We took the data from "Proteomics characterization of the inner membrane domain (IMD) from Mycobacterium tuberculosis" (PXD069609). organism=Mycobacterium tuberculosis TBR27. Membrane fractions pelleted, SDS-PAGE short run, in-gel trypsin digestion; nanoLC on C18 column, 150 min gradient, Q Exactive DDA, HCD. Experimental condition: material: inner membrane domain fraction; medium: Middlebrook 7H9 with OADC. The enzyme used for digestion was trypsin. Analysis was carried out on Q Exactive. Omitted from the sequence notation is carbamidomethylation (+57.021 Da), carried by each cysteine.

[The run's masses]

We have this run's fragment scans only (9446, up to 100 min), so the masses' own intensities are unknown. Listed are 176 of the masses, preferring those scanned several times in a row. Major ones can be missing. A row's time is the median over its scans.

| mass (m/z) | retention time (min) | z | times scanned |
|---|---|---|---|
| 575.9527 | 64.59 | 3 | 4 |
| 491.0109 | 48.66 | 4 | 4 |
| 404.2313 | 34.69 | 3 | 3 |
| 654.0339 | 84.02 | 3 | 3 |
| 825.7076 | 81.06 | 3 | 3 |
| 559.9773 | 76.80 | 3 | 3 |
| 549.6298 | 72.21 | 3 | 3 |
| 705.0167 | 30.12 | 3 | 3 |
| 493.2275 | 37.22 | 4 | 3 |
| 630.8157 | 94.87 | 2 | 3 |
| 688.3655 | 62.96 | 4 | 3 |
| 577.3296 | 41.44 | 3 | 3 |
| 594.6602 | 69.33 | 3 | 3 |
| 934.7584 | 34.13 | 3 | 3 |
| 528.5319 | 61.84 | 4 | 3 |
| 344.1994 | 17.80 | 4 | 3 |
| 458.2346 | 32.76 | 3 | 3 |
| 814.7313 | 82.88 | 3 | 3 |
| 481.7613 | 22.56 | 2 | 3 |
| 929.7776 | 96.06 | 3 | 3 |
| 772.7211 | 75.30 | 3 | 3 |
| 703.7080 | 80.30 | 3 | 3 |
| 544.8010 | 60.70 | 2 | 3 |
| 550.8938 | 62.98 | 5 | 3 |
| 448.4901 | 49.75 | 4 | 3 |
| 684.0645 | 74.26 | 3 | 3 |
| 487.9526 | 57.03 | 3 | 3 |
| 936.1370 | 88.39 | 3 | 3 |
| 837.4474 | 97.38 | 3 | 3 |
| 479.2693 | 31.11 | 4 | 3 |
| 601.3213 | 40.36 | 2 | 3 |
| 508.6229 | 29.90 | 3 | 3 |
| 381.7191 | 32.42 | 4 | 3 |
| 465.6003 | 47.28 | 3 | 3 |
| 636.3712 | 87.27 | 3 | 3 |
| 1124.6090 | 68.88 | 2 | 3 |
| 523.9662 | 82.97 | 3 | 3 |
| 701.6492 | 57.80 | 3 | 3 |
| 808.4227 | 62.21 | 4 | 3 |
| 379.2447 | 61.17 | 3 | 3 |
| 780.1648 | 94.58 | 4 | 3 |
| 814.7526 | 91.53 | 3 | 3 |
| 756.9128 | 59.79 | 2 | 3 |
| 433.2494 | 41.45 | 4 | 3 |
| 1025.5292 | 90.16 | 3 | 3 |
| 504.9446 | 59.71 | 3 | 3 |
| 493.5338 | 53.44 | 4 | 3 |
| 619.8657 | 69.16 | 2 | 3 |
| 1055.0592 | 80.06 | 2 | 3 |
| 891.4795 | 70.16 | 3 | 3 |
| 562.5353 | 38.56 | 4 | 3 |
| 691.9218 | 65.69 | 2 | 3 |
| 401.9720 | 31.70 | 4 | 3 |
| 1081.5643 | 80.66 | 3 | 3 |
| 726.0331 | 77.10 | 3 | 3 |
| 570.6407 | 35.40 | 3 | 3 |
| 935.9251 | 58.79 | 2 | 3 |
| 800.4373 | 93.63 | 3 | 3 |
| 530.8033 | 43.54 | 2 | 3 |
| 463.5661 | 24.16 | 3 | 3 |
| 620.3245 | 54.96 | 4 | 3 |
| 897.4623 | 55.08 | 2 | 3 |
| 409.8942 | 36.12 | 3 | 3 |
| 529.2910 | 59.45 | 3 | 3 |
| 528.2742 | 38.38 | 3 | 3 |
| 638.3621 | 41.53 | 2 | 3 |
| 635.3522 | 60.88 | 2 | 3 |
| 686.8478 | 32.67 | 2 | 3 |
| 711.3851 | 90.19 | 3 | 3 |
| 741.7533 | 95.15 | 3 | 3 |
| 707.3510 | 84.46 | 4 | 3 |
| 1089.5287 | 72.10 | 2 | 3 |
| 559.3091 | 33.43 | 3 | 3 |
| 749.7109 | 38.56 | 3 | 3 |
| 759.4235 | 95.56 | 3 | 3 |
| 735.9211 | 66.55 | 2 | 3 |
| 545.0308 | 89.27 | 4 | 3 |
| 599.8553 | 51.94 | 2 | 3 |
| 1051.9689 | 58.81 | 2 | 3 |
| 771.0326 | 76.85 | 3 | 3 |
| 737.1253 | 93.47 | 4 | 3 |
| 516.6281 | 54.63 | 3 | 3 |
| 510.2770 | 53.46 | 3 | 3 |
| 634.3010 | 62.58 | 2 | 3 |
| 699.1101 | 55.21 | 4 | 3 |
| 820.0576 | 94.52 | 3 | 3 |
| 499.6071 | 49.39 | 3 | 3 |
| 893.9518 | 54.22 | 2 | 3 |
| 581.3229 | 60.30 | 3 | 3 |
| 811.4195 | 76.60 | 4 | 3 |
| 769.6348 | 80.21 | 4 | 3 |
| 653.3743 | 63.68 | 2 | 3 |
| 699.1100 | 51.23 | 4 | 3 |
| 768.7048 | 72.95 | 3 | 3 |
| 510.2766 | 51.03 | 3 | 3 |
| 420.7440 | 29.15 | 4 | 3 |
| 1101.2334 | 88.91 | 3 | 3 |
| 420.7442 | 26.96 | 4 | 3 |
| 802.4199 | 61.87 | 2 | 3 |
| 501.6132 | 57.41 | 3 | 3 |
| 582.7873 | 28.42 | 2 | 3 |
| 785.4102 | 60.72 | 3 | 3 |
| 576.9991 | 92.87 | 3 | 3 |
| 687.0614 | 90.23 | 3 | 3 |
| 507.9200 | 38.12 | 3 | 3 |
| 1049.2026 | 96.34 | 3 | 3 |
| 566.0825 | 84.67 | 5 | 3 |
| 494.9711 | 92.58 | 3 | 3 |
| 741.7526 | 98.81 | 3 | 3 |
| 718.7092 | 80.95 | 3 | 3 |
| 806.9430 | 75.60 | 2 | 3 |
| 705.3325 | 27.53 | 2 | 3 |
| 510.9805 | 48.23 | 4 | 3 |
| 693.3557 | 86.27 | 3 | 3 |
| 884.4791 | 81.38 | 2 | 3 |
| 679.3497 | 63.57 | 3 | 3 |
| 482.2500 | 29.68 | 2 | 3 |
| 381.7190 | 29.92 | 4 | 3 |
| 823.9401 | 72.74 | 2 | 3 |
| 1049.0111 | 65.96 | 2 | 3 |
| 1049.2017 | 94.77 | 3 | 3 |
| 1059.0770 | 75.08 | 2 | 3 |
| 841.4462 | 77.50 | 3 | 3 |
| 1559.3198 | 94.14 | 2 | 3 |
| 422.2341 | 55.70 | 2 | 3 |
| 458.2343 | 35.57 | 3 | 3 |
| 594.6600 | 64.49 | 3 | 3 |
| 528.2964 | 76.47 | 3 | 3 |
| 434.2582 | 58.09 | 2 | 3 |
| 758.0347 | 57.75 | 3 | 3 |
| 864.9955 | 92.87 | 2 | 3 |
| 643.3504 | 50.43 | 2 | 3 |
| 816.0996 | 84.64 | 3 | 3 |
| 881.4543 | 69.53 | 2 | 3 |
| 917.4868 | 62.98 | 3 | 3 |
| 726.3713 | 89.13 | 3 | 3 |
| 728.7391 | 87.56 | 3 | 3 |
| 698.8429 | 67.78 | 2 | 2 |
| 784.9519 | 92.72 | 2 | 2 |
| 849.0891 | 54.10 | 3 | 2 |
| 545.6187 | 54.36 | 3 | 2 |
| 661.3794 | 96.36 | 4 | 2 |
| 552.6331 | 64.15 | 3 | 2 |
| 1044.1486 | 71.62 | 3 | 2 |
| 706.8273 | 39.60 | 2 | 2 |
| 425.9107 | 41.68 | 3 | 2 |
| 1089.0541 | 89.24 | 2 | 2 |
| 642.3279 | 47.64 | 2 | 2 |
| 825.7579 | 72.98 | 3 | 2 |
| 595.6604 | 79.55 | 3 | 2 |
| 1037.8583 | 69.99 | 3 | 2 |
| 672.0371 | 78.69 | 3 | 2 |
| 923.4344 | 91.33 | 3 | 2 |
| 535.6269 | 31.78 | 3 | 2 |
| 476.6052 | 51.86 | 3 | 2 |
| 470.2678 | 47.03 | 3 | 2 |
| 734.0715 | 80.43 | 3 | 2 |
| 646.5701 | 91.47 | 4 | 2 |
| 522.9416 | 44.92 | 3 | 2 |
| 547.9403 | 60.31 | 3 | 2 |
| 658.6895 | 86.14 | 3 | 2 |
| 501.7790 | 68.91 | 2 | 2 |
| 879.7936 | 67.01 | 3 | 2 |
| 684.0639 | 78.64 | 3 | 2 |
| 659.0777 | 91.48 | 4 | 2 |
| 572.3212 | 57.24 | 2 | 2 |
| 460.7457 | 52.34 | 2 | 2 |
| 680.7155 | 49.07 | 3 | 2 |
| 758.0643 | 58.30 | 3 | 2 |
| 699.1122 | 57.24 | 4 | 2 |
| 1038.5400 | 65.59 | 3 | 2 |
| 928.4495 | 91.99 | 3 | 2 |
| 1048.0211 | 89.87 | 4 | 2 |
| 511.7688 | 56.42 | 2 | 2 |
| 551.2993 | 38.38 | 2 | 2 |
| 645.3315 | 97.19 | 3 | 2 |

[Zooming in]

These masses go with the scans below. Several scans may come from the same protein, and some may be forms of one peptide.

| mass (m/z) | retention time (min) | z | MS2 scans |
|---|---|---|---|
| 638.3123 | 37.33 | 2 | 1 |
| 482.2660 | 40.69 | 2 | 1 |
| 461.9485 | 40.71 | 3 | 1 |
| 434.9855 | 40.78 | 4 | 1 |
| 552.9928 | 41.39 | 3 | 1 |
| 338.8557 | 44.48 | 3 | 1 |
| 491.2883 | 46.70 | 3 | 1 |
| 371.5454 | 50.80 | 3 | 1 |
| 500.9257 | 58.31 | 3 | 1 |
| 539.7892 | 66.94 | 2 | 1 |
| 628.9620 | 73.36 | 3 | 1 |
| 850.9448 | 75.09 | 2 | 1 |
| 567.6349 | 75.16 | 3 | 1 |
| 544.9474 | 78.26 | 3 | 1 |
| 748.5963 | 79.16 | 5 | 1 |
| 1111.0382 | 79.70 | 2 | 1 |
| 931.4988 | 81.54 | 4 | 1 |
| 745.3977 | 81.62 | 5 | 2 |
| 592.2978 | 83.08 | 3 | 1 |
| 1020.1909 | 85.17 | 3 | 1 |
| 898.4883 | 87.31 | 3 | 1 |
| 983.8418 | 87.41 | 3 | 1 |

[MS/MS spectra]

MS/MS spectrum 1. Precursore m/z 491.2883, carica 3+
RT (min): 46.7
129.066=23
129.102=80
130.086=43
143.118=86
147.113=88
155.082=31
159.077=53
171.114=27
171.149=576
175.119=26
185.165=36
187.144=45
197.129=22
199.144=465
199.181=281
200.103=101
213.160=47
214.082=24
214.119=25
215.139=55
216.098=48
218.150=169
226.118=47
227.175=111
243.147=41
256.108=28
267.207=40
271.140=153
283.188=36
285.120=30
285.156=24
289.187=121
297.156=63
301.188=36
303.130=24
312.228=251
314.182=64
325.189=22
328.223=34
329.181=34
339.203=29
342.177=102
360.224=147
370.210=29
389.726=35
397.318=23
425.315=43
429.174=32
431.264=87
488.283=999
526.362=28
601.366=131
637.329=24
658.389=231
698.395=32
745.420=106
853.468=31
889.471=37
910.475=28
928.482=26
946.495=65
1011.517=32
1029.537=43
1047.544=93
Interpretation: VVLITGGSSGIGAAAAK
Estimated probability: 99%
Alternatives: n/a
Ion assignments: internal-GA (129.066); y1-H2O+ (129.102); y1-NH3+ (130.086); internal-GI-CO (143.118); y1+ (147.113); internal-TG (159.077); internal-GI (171.114); a2+ (171.149); internal-VL-CO (185.165); internal-IT-CO (187.144); internal-IT-H2O (197.129); b2+ (199.144); internal-LI-CO (199.181); internal-GAA (200.103); internal-VL (213.160); internal-AAA (214.119); internal-IT (215.139); internal-TGG (216.098); y2+ (218.150); internal-LI (227.175); internal-GAAA (271.140); internal-AAAA (285.156); y3+ (289.187); y7++ (301.188); internal-TGGS (303.130); b3+ (312.228); internal-LIT (328.223); internal-ITGG (329.181); y4+ (360.224); a4+ (397.318); b4+ (425.315); y5+ (431.264); y6+ (488.283); b5+ (526.362); y7+ (601.366); y8+ (658.389); y9+ (745.420); y11+ (889.471); y12-H2O+ (928.482); y12+ (946.495); y13-H2O+ (1029.537); y13+ (1047.544)

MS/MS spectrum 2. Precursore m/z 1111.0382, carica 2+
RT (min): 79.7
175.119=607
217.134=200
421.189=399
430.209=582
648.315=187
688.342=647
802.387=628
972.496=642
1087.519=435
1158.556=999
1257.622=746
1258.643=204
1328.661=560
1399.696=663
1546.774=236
Interpretation: ASSPFGQFAAVADAVNPAVMDR
Estimated probability: 99%
Alternatives: n/a
Ion assignments: y1+ (175.119); y3+ (421.189); internal-PFGQ (430.209); internal-PFGQFA (648.315); y6+ (688.342); y7+ (802.387); y9+ (972.496); y10+ (1087.519); y11+ (1158.556); y12+ (1257.622); y12+ isotope (1258.643); y13+ (1328.661); y14+ (1399.696); y15+ (1546.774)

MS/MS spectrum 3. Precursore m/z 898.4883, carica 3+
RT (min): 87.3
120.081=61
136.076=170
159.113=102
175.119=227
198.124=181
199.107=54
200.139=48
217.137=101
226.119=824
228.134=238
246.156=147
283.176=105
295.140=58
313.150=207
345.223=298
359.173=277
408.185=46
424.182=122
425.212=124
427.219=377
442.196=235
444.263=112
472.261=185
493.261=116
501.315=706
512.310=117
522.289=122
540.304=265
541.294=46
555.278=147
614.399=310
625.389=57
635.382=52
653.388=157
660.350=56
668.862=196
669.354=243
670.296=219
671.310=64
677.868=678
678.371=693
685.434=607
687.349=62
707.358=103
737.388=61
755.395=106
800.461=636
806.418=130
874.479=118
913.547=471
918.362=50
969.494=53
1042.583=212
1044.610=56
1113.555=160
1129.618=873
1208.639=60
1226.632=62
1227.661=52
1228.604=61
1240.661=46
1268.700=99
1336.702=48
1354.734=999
Interpretation: GGIMISQPTLDLIPQSELDALGVVAR
Estimated probability: 99%
Alternatives: n/a
Ion assignments: y1+ (175.119); internal-QP-CO (198.124); internal-PT (199.107); a3+ (200.139); internal-QP (226.119); b3+ (228.134); y2+ (246.156); internal-SQP-H2O (295.140); internal-SQP (313.150); y3+ (345.223); b4+ (359.173); internal-PTLD (427.219); internal-PQSE (442.196); a5+ (444.263); b5+ (472.261); y5+ (501.315); internal-PTLDL (540.304); internal-PQSEL (555.278); y6+ (614.399); internal-PTLDLI (653.388); y13-H2O++ (668.862); y13-H2O++ isotope (669.354); internal-PQSELD (670.296); internal-PQSELD isotope (671.310); y13++ (677.868); y13++ isotope (678.371); y7+ (685.434); b7+ (687.349); y8+ (800.461); y9+ (913.547); y10+ (1042.583); b11+ (1113.555); y11+ (1129.618); b12-H2O+ (1208.639); b12+ (1226.632); y12-NH3+ (1240.661); y13+ (1354.734)

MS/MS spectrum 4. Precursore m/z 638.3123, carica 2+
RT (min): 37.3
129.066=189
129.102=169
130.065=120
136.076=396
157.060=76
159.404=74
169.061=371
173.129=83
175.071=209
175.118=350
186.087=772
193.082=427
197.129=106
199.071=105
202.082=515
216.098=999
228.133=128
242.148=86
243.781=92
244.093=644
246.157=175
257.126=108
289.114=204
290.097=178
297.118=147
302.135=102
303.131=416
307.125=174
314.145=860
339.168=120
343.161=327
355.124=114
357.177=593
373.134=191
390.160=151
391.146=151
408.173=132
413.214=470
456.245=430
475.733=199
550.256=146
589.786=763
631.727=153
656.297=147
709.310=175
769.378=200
Interpretation: GQQVDQLVTNSS
Estimated probability: 99%
Alternatives: n/a
Ion assignments: b2-NH3+ (169.061); y2-H2O+ (175.071); b2+ (186.087); y2+ (193.082); y3-H2O+ (289.114); y3-NH3+ (290.097); b3-NH3+ (297.118); internal-TNS (303.131); y3+ (307.125); b3+ (314.145); internal-QVD (343.161); internal-DQL (357.177); y4-H2O+ (390.160); y4-NH3+ (391.146); y4+ (408.173); b4+ (413.214); internal-VDQL (456.245); b6+ (656.297); b7+ (769.378)

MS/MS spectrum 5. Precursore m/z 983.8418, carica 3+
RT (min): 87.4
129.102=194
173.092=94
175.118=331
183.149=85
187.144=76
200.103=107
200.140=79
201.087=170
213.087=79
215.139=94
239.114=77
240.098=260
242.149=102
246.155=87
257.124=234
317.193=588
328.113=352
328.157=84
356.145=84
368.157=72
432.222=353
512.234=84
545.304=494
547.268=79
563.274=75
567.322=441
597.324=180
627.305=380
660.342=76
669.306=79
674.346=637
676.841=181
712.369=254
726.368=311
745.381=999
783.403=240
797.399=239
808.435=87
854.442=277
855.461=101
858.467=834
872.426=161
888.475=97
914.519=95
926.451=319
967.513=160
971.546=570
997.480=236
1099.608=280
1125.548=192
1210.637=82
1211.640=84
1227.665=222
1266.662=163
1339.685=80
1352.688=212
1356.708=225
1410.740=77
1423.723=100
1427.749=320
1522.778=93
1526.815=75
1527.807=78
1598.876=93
Interpretation: KPEELEAEAQQVAVAEQQLLAELDAAR
Estimated probability: 99%
Alternatives: n/a
Ion assignments: internal-EA-CO (173.092); y1+ (175.118); internal-AQ (200.103); internal-EA (201.087); internal-QL (242.149); y2+ (246.155); internal-QQ (257.124); y3+ (317.193); internal-AQQ (328.157); internal-PEE (356.145); y4+ (432.222); y5+ (545.304); b10++ (563.274); b5+ (597.324); b11++ (627.305); internal-PEELEA (669.306); y6+ (674.346); b12++ (676.841); b13++ (712.369); b6+ (726.368); y7+ (745.381); b7+ (797.399); y8+ (858.467); b8+ (926.451); y9+ (971.546); b9+ (997.480); y10+ (1099.608); b10+ (1125.548); y11-NH3+ (1210.637); y11-NH3+ isotope (1211.640); y11+ (1227.665); y12-NH3+ (1339.685); b12+ (1352.688); y12+ (1356.708); y13-NH3+ (1410.740); b13+ (1423.723); y13+ (1427.749); b14+ (1522.778); y14+ (1526.815); y14+ isotope (1527.807)

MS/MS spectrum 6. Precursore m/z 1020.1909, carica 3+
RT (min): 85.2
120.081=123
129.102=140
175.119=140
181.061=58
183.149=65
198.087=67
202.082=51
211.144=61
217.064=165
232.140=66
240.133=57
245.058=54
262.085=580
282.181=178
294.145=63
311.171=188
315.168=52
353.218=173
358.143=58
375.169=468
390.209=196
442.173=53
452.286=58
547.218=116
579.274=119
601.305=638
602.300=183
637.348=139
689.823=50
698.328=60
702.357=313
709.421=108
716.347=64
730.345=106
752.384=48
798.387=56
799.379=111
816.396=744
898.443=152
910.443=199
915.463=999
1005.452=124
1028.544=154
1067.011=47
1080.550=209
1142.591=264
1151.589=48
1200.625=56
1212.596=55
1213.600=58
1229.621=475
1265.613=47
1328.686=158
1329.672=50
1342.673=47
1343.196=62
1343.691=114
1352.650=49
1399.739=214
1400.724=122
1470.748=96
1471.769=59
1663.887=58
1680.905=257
Interpretation: M[Oxidation]NLGDLTNFVEKPLAAVSNIVNTPNSAGR
Estimated probability: 99%
Alternatives: n/a
Ion assignments: immonium F (120.081); y1+ (175.119); internal-PL-CO (183.149); b2-CH4SO+ (198.087); internal-SN (202.082); internal-PL (211.144); y2+ (232.140); b2-NH3+ (245.058); b2+ (262.085); internal-PLA (282.181); b3-CH4SO+ (311.171); internal-SNI (315.168); internal-PLAA (353.218); b3-NH3+ (358.143); b3+ (375.169); y4+ (390.209); internal-PLAAV (452.286); b5+ (547.218); y6+ (601.305); y6+ isotope (602.300); y7+ (702.357); y8-H2O+ (798.387); y8+ (816.396); y9-NH3+ (898.443); y9+ (915.463); y10+ (1028.544); y11+ (1142.591); y12-NH3+ (1212.596); y12-NH3+ isotope (1213.600); y12+ (1229.621); y13+ (1328.686); y13+ isotope (1329.672); y14+ (1399.739); y14+ isotope (1400.724); y17-NH3+ (1663.887); y17+ (1680.905)

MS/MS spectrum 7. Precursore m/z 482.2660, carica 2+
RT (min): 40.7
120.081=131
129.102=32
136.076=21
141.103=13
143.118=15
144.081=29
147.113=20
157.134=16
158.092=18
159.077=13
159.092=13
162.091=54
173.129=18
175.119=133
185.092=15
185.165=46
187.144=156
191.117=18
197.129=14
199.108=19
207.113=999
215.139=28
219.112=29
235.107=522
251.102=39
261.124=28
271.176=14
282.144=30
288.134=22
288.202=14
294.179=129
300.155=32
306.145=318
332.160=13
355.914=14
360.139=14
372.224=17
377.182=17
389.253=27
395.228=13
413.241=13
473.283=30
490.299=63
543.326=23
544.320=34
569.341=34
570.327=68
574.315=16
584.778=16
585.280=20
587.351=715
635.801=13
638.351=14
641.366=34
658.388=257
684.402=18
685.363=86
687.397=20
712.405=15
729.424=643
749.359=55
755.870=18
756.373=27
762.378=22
Interpretation: SFAAPTTLR
Estimated probability: 99%
Alternatives: n/a
Ion assignments: immonium F (120.081); y1-NH3+ (158.092); y1+ (175.119); internal-TL-CO (187.144); internal-FA-CO (191.117); internal-TL-H2O (197.129); internal-PT (199.108); a2+ (207.113); internal-TL (215.139); internal-FA (219.112); b2+ (235.107); y2-NH3+ (271.176); internal-PTT-H2O (282.144); b3-H2O+ (288.134); y2+ (288.202); y5++ (294.179); internal-PTT (300.155); b3+ (306.145); y3-NH3+ (372.224); b4+ (377.182); y3+ (389.253); internal-PTTL (413.241); y4+ (490.299); y5-H2O+ (569.341); y5-NH3+ (570.327); y5+ (587.351); y6-NH3+ (641.366); y6+ (658.388); y7-NH3+ (712.405); y7+ (729.424)

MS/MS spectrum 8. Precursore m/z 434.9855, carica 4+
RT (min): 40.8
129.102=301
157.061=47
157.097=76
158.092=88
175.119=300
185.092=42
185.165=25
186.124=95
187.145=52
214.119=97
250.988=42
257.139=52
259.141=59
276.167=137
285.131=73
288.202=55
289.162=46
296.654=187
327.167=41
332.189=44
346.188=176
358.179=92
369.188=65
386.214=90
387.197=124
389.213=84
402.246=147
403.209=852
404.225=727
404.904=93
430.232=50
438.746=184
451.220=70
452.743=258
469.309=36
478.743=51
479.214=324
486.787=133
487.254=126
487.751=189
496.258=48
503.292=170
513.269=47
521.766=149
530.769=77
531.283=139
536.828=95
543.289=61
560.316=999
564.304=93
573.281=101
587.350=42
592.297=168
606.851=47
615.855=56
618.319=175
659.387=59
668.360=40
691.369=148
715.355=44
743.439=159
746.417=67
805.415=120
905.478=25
Interpretation: HFGHIVNVSSVGVQTR
Estimated probability: 99%
Alternatives: n/a
Ion assignments: internal-VG-CO (129.102); internal-VG (157.097); y1-NH3+ (158.092); y1+ (175.119); internal-VN-CO (186.124); internal-VN (214.119); a2+ (257.139); y2-NH3+ (259.141); y2+ (276.167); b2+ (285.131); b5++ (296.654); b6++ (346.188); y3-H2O+ (386.214); y3-NH3+ (387.197); b7++ (403.209); y3+ (404.225); a4+ (451.220); b8++ (452.743); b4+ (479.214); b9-H2O++ (487.254); b9-NH3++ (487.751); b9++ (496.258); y4+ (503.292); b10-H2O++ (530.769); y5-NH3+ (543.289); y5+ (560.316); a5+ (564.304); b5+ (592.297); y6+ (659.387); b6+ (691.369); y7+ (746.417); b7+ (805.415)

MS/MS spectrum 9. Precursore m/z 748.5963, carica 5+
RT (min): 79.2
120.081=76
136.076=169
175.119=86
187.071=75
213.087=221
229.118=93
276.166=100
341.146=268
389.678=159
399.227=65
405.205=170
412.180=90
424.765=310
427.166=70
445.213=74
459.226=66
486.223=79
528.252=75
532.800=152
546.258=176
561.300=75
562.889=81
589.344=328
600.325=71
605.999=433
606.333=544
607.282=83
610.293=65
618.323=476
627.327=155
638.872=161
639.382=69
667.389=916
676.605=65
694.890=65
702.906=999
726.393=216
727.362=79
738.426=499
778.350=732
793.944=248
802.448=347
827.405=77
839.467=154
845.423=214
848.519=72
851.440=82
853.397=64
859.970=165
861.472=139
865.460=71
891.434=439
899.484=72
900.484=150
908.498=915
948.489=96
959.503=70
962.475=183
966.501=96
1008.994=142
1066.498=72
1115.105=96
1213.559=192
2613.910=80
Interpretation: TPM[Oxidation]ISPTTIYDKFPTLTPDQAAGVITDAIVHRPR
Estimated probability: 90%
Alternatives: n/a
Ion assignments: immonium F (120.081); immonium Y (136.076); y1+ (175.119); internal-DA (187.071); internal-PD (213.087); internal-PDQ (341.146); internal-ISPT (399.227); internal-PDQA (412.180); y7++ (424.765); internal-PM[Oxidation]IS (445.213); b4+ (459.226); b5-H2O+ (528.252); y9++ (532.800); b5+ (546.258); y10++ (589.344); y17+++ (605.999); y17+++ isotope (606.333); y11++ (638.872); y11++ isotope (639.382); y12++ (667.389); y13++ (702.906); y14++ (738.426); y15-NH3++ (793.944); y15++ (802.448); b8-H2O+ (827.405); y7+ (848.519); y16++ (859.970); y17-H2O++ (899.484); y17++ (908.498)
Probably mixed in: AWQQIVLGEADAAICGGVETR/3 at m/z 748.71, with y2+ (276.166); y3+ (405.205); y5+ (561.300); y6+ (618.323); b5+ (627.327); b6+ (726.393); y7+ (778.350); b7+ (839.467); y8+ (891.434); y9+ (962.475)

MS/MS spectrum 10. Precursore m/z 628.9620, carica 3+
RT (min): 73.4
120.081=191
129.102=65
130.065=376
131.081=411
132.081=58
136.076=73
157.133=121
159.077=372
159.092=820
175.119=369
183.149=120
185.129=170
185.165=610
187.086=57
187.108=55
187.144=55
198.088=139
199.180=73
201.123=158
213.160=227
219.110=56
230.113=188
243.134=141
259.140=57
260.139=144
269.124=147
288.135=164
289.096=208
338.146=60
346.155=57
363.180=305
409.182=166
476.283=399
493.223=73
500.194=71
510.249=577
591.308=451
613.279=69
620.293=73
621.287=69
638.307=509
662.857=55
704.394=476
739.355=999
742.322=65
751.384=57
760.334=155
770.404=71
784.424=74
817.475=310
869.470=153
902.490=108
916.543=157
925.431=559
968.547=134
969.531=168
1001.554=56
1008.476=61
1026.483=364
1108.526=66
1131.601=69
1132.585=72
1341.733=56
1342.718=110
Interpretation: SAAGCALEVTWTQFGMR
Estimated probability: 99%
Alternatives: n/a
Ion assignments: immonium F (120.081); a2+ (131.081); internal-AL-CO (157.133); b2+ (159.077); immonium W (159.092); y1+ (175.119); internal-AL (185.129); internal-VT (201.123); b3+ (230.113); internal-LE (243.134); internal-TW-CO (260.139); b4-H2O+ (269.124); internal-TW (288.135); internal-AGC (289.096); y3-NH3+ (346.155); y3+ (363.180); y4-NH3+ (493.223); b6-H2O+ (500.194); y4+ (510.249); b7-H2O+ (613.279); y5-NH3+ (621.287); y5+ (638.307); y6+ (739.355); b8-H2O+ (742.322); b8+ (760.334); y7+ (925.431); y8-H2O+ (1008.476); y8+ (1026.483); y9-NH3+ (1108.526)
Probably mixed in: LVEQGKDVVVLLDSITR/3 at m/z 628.70, with b2+ (213.160); y4+ (476.283); y5+ (591.308); y6+ (704.394); b7+ (770.404); y7+ (817.475); b8+ (869.470); y8+ (916.543); b9+ (968.547)

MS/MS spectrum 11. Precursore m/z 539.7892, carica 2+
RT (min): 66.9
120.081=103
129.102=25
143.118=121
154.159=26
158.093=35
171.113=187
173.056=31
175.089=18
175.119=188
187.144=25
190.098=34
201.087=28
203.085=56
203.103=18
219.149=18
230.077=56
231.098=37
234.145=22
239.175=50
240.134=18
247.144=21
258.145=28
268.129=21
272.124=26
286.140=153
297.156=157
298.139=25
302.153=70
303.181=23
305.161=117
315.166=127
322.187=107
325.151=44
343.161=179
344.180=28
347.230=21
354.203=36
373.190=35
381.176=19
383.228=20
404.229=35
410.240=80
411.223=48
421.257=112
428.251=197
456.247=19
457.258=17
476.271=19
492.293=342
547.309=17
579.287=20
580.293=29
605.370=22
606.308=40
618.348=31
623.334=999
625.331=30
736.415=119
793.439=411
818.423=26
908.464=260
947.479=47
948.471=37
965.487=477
Interpretation: LGDGIMAVFR
Estimated probability: 99%
Alternatives: n/a
Ion assignments: immonium F (120.081); a2+ (143.118); y1-NH3+ (158.093); b2+ (171.113); internal-GD (173.056); internal-MA-CO (175.089); y1+ (175.119); internal-MA (203.085); internal-VF-CO (219.149); internal-GDG (230.077); internal-VF (247.144); a3+ (258.145); b3-H2O+ (268.129); b3+ (286.140); internal-GIM (302.153); y2-NH3+ (305.161); a4+ (315.166); y2+ (322.187); b4-H2O+ (325.151); b4+ (343.161); internal-GIMA (373.190); y3-NH3+ (404.229); y3+ (421.257); a5+ (428.251); b5+ (456.247); y4+ (492.293); y5-NH3+ (606.308); y5+ (623.334); y6+ (736.415); y7+ (793.439); y8+ (908.464); y9-H2O+ (947.479); y9-H2O+ isotope (948.471); y9+ (965.487)

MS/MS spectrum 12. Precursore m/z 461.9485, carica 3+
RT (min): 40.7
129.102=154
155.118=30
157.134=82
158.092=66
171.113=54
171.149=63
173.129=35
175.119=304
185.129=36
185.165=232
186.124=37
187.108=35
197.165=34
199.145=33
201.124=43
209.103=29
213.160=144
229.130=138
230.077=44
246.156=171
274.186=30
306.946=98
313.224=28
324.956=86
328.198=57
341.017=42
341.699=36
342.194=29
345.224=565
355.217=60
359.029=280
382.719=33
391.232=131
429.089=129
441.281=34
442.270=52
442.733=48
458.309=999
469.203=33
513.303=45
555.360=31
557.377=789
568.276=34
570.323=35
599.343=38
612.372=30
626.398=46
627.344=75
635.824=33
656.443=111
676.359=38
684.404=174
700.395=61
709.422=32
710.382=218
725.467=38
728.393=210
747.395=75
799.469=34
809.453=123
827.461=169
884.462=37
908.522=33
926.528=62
Interpretation: KIAEAGGTVVLVAR
Estimated probability: 99%
Alternatives: n/a
Ion assignments: internal-IA-CO (157.134); y1-NH3+ (158.092); internal-VA (171.113); internal-VV-CO (171.149); internal-TV-CO (173.129); y1+ (175.119); internal-IA (185.129); internal-VL-CO (185.165); internal-VV (199.145); internal-TV (201.124); internal-VL (213.160); y2-NH3+ (229.130); y2+ (246.156); b3+ (313.224); y3-NH3+ (328.198); y3+ (345.224); y4-NH3+ (441.281); b4+ (442.270); y4+ (458.309); b5+ (513.303); y5+ (557.377); b6+ (570.323); a7+ (599.343); b7+ (627.344); y6+ (656.443); a8+ (700.395); b8-H2O+ (710.382); b8+ (728.393); a9+ (799.469); b9-H2O+ (809.453); b9+ (827.461); b10-H2O+ (908.522); b10+ (926.528)

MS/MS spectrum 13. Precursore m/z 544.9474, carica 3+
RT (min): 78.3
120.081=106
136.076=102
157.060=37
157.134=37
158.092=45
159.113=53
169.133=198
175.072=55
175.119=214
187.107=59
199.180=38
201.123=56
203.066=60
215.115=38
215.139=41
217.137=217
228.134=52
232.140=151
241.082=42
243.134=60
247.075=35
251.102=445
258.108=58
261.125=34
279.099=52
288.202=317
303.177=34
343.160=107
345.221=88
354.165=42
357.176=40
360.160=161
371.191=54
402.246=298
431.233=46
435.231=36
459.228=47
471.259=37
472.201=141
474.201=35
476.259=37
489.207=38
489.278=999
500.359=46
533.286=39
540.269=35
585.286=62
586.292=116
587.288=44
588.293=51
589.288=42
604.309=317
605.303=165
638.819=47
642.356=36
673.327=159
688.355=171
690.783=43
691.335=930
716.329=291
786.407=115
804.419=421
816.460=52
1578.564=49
Interpretation: LMDVQELLSDSGIGR
Estimated probability: 99%
Alternatives: n/a
Ion assignments: y1-NH3+ (158.092); internal-SD-CO (175.072); y1+ (175.119); internal-LS (201.123); internal-SD (203.066); y2-NH3+ (215.115); internal-EL-CO (215.139); a2+ (217.137); internal-VQ (228.134); y2+ (232.140); internal-EL (243.134); internal-MD (247.075); internal-QE (258.108); internal-DVQ (343.160); y3+ (345.221); internal-VQE (357.176); b3+ (360.160); internal-QEL (371.191); y4+ (402.246); a4+ (431.233); b4+ (459.228); y5-H2O+ (471.259); internal-DVQE (472.201); internal-MDVQ (474.201); y5+ (489.278); y6-H2O+ (586.292); b5+ (587.288); y6+ (604.309); y6+ isotope (605.303); y7-H2O+ (673.327); y7+ (691.335); b6+ (716.329); y8-H2O+ (786.407); y8+ (804.419)

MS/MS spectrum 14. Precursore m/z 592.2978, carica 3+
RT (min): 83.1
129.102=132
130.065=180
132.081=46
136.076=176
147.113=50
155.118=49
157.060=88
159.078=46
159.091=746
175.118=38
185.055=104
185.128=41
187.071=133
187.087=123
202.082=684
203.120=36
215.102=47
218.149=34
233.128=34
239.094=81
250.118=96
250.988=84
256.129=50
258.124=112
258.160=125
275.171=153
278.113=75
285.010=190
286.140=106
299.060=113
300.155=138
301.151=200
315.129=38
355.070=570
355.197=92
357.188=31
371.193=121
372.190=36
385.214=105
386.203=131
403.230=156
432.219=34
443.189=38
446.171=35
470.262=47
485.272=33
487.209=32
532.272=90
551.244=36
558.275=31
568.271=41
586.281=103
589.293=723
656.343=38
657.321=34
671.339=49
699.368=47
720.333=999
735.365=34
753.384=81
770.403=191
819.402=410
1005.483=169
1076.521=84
Interpretation: SNVVDALAWVMGEQGAK
Estimated probability: 99%
Alternatives: n/a
Ion assignments: y1-H2O+ (129.102); y1+ (147.113); internal-DA-CO (159.078); immonium W (159.091); b2-NH3+ (185.055); internal-AL (185.128); internal-DA (187.071); b2+ (202.082); internal-VD (215.102); y2+ (218.149); y5-NH3++ (258.124); y3+ (275.171); internal-VDA (286.140); internal-DAL (300.155); b3+ (301.151); internal-GEQ (315.129); internal-AWV (357.188); internal-DALA (371.193); internal-DALA isotope (372.190); y4-H2O+ (385.214); y4-NH3+ (386.203); y4+ (403.230); internal-MGEQ (446.171); y5+ (532.272); b6-H2O+ (568.271); b6+ (586.281); y6+ (589.293); b7+ (699.368); y7+ (720.333); b8-NH3+ (753.384); b8+ (770.403); y8+ (819.402); y9+ (1005.483); y10+ (1076.521)

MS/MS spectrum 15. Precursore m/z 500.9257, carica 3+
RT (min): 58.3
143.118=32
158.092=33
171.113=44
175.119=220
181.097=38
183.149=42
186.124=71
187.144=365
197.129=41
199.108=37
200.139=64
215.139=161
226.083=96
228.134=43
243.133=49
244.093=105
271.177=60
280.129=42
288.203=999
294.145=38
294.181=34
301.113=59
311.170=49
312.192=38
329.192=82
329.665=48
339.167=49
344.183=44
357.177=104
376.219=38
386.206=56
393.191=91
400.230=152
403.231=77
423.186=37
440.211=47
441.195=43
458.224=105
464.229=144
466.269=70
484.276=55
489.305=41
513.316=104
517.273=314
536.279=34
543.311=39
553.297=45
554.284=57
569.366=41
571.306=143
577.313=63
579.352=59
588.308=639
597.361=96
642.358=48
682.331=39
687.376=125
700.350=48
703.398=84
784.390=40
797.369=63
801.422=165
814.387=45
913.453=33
Interpretation: TLENLENVANDIR
Estimated probability: 99%
Alternatives: n/a
Ion assignments: internal-VA-CO (143.118); y1-NH3+ (158.092); internal-VA (171.113); y1+ (175.119); a2+ (187.144); b2-H2O+ (197.129); internal-NL-CO (200.139); b2+ (215.139); internal-EN-H2O (226.083); internal-NL (228.134); internal-LE (243.133); internal-EN (244.093); y2-NH3+ (271.177); y2+ (288.203); internal-AND (301.113); internal-LEN-H2O (339.167); b3+ (344.183); internal-LEN (357.177); y3-NH3+ (386.206); y3+ (403.231); b4-H2O+ (440.211); b4-NH3+ (441.195); b4+ (458.224); y4+ (517.273); a5+ (543.311); b5-H2O+ (553.297); b5-NH3+ (554.284); b5+ (571.306); y5+ (588.308); y6+ (687.376); b6+ (700.350); y7-NH3+ (784.390); b7-NH3+ (797.369); y7+ (801.422); b7+ (814.387); b8+ (913.453)

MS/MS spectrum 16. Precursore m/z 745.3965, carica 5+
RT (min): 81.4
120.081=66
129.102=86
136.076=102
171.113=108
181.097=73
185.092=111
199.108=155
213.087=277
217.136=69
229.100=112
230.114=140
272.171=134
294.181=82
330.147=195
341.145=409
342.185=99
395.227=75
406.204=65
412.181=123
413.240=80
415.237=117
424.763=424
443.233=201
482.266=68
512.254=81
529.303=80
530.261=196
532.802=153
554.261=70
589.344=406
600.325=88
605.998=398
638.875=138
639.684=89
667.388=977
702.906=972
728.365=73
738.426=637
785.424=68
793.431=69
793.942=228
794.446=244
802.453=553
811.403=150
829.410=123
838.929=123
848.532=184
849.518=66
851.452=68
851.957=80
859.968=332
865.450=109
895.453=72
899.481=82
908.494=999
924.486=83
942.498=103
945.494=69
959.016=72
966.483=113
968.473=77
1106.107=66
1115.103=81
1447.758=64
Against scan 9, this peptide measures about 16.00 Da lighter. The peaks in common include scan 9's y11++, y12++, y13++, y14++, y15++, y16++, y17++ and y17+++. Moved by the same mass: that scan's b4+ to 443.233, b5+ to 530.261.
Interpretation: TPMISPTTIYDKFPTLTPDQAAGVITDAIVHRPR
Estimated probability: 99%
Alternatives: n/a
Ion assignments: immonium F (120.081); immonium Y (136.076); a2+ (171.113); b2-H2O+ (181.097); internal-SP (185.092); b2+ (199.108); internal-PD (213.087); internal-PM (229.100); y2+ (272.171); b3+ (330.147); internal-PDQ (341.145); internal-PMI (342.185); internal-PDQA (412.181); internal-PTTI (413.240); a4+ (415.237); y7++ (424.763); b4+ (443.233); b5-H2O+ (512.254); b5+ (530.261); y9++ (532.802); internal-YDKF (554.261); y10++ (589.344); y17+++ (605.998); y11++ (638.875); y18+++ (639.684); y12++ (667.388); y13++ (702.906); b7+ (728.365); y14++ (738.426); y15-NH3++ (793.942); y15-NH3++ isotope (794.446); y15++ (802.453); b8-H2O+ (811.403); b8+ (829.410); y16-NH3++ (851.452); y16-NH3++ isotope (851.957); y16++ (859.968); b16-NH3++ (895.453); y17-H2O++ (899.481); y17++ (908.494); b9-H2O+ (924.486); b9+ (942.498); b17-H2O++ (945.494); y18++ (959.016); y21-NH3++ (1106.107)

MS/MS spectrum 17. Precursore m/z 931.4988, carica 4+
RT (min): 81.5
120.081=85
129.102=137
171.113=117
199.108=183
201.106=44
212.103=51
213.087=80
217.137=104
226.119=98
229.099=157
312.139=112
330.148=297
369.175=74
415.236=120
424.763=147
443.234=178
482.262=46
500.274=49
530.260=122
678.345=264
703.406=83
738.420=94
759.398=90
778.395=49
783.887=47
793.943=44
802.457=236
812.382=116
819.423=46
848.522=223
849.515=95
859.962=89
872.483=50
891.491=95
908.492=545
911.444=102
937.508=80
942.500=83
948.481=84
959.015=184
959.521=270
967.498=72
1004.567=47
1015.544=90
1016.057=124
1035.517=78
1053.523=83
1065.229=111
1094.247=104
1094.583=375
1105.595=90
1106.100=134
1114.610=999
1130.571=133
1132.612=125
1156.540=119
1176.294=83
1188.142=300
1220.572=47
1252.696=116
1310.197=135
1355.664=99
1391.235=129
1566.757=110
The same neutral mass as scan 16, in a different charge state and at about the same time. The peaks in common include that scan's b5+, b9+, y7++, y14++, y15++, y16++, y17++ and y18++.
Interpretation: TPMISPTTIYDKFPTLTPDQAAGVITDAIVHRPR
Estimated probability: 99%
Alternatives: n/a
Ion assignments: immonium F (120.081); a2+ (171.113); b2+ (199.108); internal-PM-CO (201.106); internal-PD (213.087); internal-PM (229.099); b3-H2O+ (312.139); b3+ (330.148); a4+ (415.236); y7++ (424.763); b4+ (443.234); y8++ (482.262); b5+ (530.260); y14++ (738.420); y15-NH3++ (793.943); y15++ (802.457); y7+ (848.522); y7+ isotope (849.515); y16++ (859.962); y17++ (908.492); b9+ (942.500); y18++ (959.015); y18++ isotope (959.521); y19++ (1015.544); y19++ isotope (1016.057); y29+++ (1065.229); y30+++ (1094.247); y30+++ isotope (1094.583); y21-NH3++ (1106.100); y21++ (1114.610); y22++ (1188.142); b11+ (1220.572); y25++ (1391.235)

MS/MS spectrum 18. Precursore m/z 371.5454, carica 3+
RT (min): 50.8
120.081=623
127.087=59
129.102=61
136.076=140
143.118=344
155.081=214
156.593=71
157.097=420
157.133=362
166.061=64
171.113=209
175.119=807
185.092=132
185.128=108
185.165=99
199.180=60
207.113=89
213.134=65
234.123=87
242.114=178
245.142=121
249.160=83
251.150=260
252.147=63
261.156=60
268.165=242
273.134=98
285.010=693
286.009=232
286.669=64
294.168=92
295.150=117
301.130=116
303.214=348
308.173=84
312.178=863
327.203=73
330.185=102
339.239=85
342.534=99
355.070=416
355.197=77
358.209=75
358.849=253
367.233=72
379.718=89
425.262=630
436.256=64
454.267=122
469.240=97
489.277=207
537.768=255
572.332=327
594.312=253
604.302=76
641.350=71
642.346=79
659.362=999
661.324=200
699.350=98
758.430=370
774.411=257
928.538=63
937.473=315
Interpretation: SPGLVSFIHR
Estimated probability: 99%
Alternatives: n/a
Ion assignments: immonium F (120.081); internal-PG-CO (127.087); internal-GL-CO (143.118); internal-PG (155.081); y2++ (156.593); a2+ (157.097); internal-GL (171.113); y1+ (175.119); b2+ (185.092); y3++ (213.134); b3+ (242.114); internal-IH (251.150); internal-FI (261.156); internal-PGL (268.165); y4++ (286.669); y2-H2O+ (294.168); y2-NH3+ (295.150); y2+ (312.178); a4+ (327.203); y5++ (330.185); y9+++ (342.534); b4+ (355.197); internal-PGLV (367.233); y6++ (379.718); y3+ (425.262); b5+ (454.267); y4+ (572.332); y5-H2O+ (641.350); y5+ (659.362); y6+ (758.430); y8+ (928.538)

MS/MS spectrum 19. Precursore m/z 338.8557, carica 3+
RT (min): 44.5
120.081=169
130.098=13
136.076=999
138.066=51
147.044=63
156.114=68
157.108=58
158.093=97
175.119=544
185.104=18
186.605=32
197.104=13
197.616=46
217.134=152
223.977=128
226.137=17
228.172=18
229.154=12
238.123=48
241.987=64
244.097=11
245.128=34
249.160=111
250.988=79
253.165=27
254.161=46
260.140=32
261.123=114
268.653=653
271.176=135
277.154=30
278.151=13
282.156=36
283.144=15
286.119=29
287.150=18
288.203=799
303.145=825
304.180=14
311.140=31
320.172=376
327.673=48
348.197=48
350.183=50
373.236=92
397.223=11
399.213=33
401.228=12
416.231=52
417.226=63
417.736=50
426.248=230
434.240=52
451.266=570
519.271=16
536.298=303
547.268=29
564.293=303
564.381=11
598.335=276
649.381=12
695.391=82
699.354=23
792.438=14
Interpretation: YRPFYLR
Estimated probability: 99%
Alternatives: n/a
Ion assignments: immonium F (120.081); immonium Y (136.076); y1-H2O+ (157.108); y1-NH3+ (158.093); y1+ (175.119); internal-PF-CO (217.134); y3++ (226.137); internal-PF (245.128); internal-YL-CO (249.160); internal-RP (254.161); y2-NH3+ (271.176); internal-YL (277.154); internal-FY-CO (283.144); y2+ (288.203); b2-NH3+ (303.145); internal-FY (311.140); b2+ (320.172); y5++ (348.197); b3-H2O+ (399.213); internal-RPF (401.228); b3+ (417.226); y6-NH3++ (417.736); y6++ (426.248); y3-NH3+ (434.240); y3+ (451.266); a4+ (536.298); b4-NH3+ (547.268); b4+ (564.293); y4+ (598.335); y5+ (695.391)

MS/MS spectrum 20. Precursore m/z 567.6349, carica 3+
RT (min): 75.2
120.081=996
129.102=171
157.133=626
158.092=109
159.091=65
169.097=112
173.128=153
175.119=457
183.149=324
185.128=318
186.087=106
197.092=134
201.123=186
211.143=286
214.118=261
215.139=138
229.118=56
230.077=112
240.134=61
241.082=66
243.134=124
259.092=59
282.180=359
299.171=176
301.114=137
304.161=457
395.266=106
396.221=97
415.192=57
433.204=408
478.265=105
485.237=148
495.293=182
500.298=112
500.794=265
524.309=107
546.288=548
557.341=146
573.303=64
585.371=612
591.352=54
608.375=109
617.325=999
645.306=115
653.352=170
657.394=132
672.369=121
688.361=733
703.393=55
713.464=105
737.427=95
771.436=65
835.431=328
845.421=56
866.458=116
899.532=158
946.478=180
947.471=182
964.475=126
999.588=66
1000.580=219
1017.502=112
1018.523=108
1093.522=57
Interpretation: VNPLALEEFAALEER
Estimated probability: 99%
Alternatives: n/a
Ion assignments: immonium F (120.081); internal-LA-CO (157.133); y1-NH3+ (158.092); y1+ (175.119); internal-PL-CO (183.149); internal-LA (185.128); b2-NH3+ (197.092); internal-PL (211.143); b2+ (214.118); internal-LE-CO (215.139); internal-EE-H2O (241.082); internal-LE (243.134); internal-EE (259.092); internal-PLA (282.180); y2+ (304.161); internal-PLAL (395.266); internal-NPLA (396.221); y3-H2O+ (415.192); y3+ (433.204); b5-NH3+ (478.265); b5+ (495.293); internal-PLALE (524.309); y4+ (546.288); b6-NH3+ (591.352); b6+ (608.375); y5+ (617.325); internal-PLALEE (653.352); y6+ (688.361); y7+ (835.431); b8+ (866.458); y8+ (964.475); y9+ (1093.522)

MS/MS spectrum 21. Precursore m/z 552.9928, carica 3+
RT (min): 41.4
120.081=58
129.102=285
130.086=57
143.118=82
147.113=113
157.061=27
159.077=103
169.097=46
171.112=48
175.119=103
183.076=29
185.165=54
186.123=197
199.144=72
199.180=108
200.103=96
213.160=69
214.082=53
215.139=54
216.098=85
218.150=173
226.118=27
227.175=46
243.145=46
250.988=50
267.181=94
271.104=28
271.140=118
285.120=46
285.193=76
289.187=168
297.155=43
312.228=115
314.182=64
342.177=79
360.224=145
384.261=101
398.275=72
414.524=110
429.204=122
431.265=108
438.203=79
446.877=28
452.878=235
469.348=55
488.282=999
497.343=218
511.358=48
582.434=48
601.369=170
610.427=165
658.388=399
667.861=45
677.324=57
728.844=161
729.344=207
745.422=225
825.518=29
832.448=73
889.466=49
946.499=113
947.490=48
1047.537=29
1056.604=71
Compared with scan 1, this peptide measures about 185.11 Da heavier. Shared peaks include scan 1's y5+, y6+, y7+, y8+, y9+, y11+, y12+ and y13+. Shifted by that mass: that scan's b2+ to 384.261 (b4+ here), b3+ to 497.343 (b5+ here), b4+ to 610.427 (b6+ here).
Interpretation: GKVVLITGGSSGIGAAAAK
Estimated probability: 99%
Alternatives: n/a
Ion assignments: y1-H2O+ (129.102); y1-NH3+ (130.086); internal-GI-CO (143.118); y1+ (147.113); internal-TG (159.077); b2-NH3+ (169.097); internal-GI (171.112); internal-VL-CO (185.165); b2+ (186.123); internal-VV (199.144); internal-LI-CO (199.180); internal-GAA (200.103); internal-VL (213.160); internal-IT (215.139); internal-TGG (216.098); y2+ (218.150); internal-LI (227.175); b3-H2O+ (267.181); internal-GAAA (271.140); b3+ (285.193); y3+ (289.187); internal-VVL (312.228); y4+ (360.224); b4+ (384.261); y5+ (431.265); a5+ (469.348); y6+ (488.282); b5+ (497.343); a6+ (582.434); y7+ (601.369); b6+ (610.427); y8+ (658.388); y9+ (745.422); b9+ (825.518); y10+ (832.448); y11+ (889.466); y12+ (946.499); y12+ isotope (947.490); y13+ (1047.537); b12+ (1056.604)

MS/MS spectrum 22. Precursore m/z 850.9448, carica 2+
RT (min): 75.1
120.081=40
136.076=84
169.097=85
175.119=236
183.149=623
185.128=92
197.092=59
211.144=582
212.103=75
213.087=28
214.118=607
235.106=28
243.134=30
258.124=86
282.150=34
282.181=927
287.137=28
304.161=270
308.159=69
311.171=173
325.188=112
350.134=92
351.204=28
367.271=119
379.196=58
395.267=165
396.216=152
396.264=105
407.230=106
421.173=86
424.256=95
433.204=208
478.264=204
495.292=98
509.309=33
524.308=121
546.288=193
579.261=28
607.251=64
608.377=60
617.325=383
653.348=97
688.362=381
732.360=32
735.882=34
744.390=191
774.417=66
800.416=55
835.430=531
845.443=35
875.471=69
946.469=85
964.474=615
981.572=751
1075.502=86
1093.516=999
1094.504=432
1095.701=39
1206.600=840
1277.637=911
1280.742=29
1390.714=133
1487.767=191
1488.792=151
Same neutral mass as scan 20, at another charge and at about the same time. The peaks in common include scan 20's y2+, y3+, y4+, y5+, y6+, y7+, y8+ and y9+.
Interpretation: VNPLALEEFAALEER
Estimated probability: 99%
Alternatives: n/a
Ion assignments: immonium F (120.081); y1+ (175.119); internal-PL-CO (183.149); internal-LA (185.128); b2-NH3+ (197.092); internal-PL (211.144); internal-NP (212.103); b2+ (214.118); internal-LE (243.134); internal-PLA (282.181); y2-NH3+ (287.137); y2+ (304.161); b3+ (311.171); internal-NPL (325.188); internal-PLAL (395.267); a4+ (396.264); b4-NH3+ (407.230); b4+ (424.256); y3+ (433.204); b5-NH3+ (478.264); b5+ (495.292); internal-PLALE (524.308); y4+ (546.288); b6+ (608.377); y5+ (617.325); internal-PLALEE (653.348); y6+ (688.362); y13-NH3++ (735.882); y13++ (744.390); y7+ (835.430); y8-H2O+ (946.469); y8+ (964.474); y9-H2O+ (1075.502); y9+ (1093.516); y9+ isotope (1094.504); y10+ (1206.600); y11+ (1277.637); y12+ (1390.714); y13+ (1487.767); y13+ isotope (1488.792)

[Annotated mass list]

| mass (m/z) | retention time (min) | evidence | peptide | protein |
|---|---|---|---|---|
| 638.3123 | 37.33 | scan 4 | GQQVDQLVTNSS | smc |
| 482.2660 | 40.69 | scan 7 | SFAAPTTLR | smc |
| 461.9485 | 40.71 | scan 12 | KIAEAGGTVVLVAR | Rv1543 |
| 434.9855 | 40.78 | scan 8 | HFGHIVNVSSVGVQTR | Rv1543 |
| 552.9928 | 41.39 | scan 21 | GKVVLITGGSSGIGAAAAK | Rv1543 |
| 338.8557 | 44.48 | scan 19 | YRPFYLR | Rv1543 |
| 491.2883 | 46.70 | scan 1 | VVLITGGSSGIGAAAAK | Rv1543 |
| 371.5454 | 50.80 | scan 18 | SPGLVSFIHR | Adenylate cyclase (A0A045KKZ3) |
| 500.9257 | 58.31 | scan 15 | TLENLENVANDIR | Rv1543 |
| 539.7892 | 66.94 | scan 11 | LGDGIMAVFR | Adenylate cyclase (A0A045KKZ3) |
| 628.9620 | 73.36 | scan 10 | SAAGCALEVTWTQFGMR | fadD31 |
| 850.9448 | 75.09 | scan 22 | VNPLALEEFAALEER | smc |
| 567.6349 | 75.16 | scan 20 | VNPLALEEFAALEER | smc |
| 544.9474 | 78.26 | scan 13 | LMDVQELLSDSGIGR | smc |
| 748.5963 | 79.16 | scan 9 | TPM[Oxidation]ISPTTIYDKFPTLTPDQAAGVITDAIVHRPR | Rv1543 |
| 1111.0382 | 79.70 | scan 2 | ASSPFGQFAAVADAVNPAVMDR | Rv1543 |
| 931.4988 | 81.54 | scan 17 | TPMISPTTIYDKFPTLTPDQAAGVITDAIVHRPR | Rv1543 |
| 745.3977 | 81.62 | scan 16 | TPMISPTTIYDKFPTLTPDQAAGVITDAIVHRPR | Rv1543 |
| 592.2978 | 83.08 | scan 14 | SNVVDALAWVMGEQGAK | smc |
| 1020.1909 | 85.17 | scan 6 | M[Oxidation]NLGDLTNFVEKPLAAVSNIVNTPNSAGR | Rv1543 |
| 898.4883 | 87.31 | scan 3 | GGIMISQPTLDLIPQSELDALGVVAR | Adenylate cyclase (A0A045KKZ3) |
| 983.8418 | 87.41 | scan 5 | KPEELEAEAQQVAVAEQQLLAELDAAR | smc |

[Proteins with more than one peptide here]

- Scans 1, 2, 6, 8, 9, 12, 15, 16, 17, 19 and 21: 9 peptides of Uncharacterized oxidoreductase Rv1543 (Rv1543, P9WGS1). These scans cover residues 1-36, 53-98, 185-200, 242-275 and 277-298 of its 341 residues.
- Scans 3, 11 and 18: 3 peptides of Adenylate cyclase (A4S10_01729, A0A045KKZ3). These scans cover residues 52-61, 177-186 and 248-273 of its 316 residues.
- Scans 4, 5, 7, 13, 14, 20 and 22: 6 peptides of Chromosome partition protein Smc (smc, P9WGF3). These scans cover residues 13-21, 38-54, 121-135, 328-354, 1000-1014 and 1194-1205 of its 1205 residues.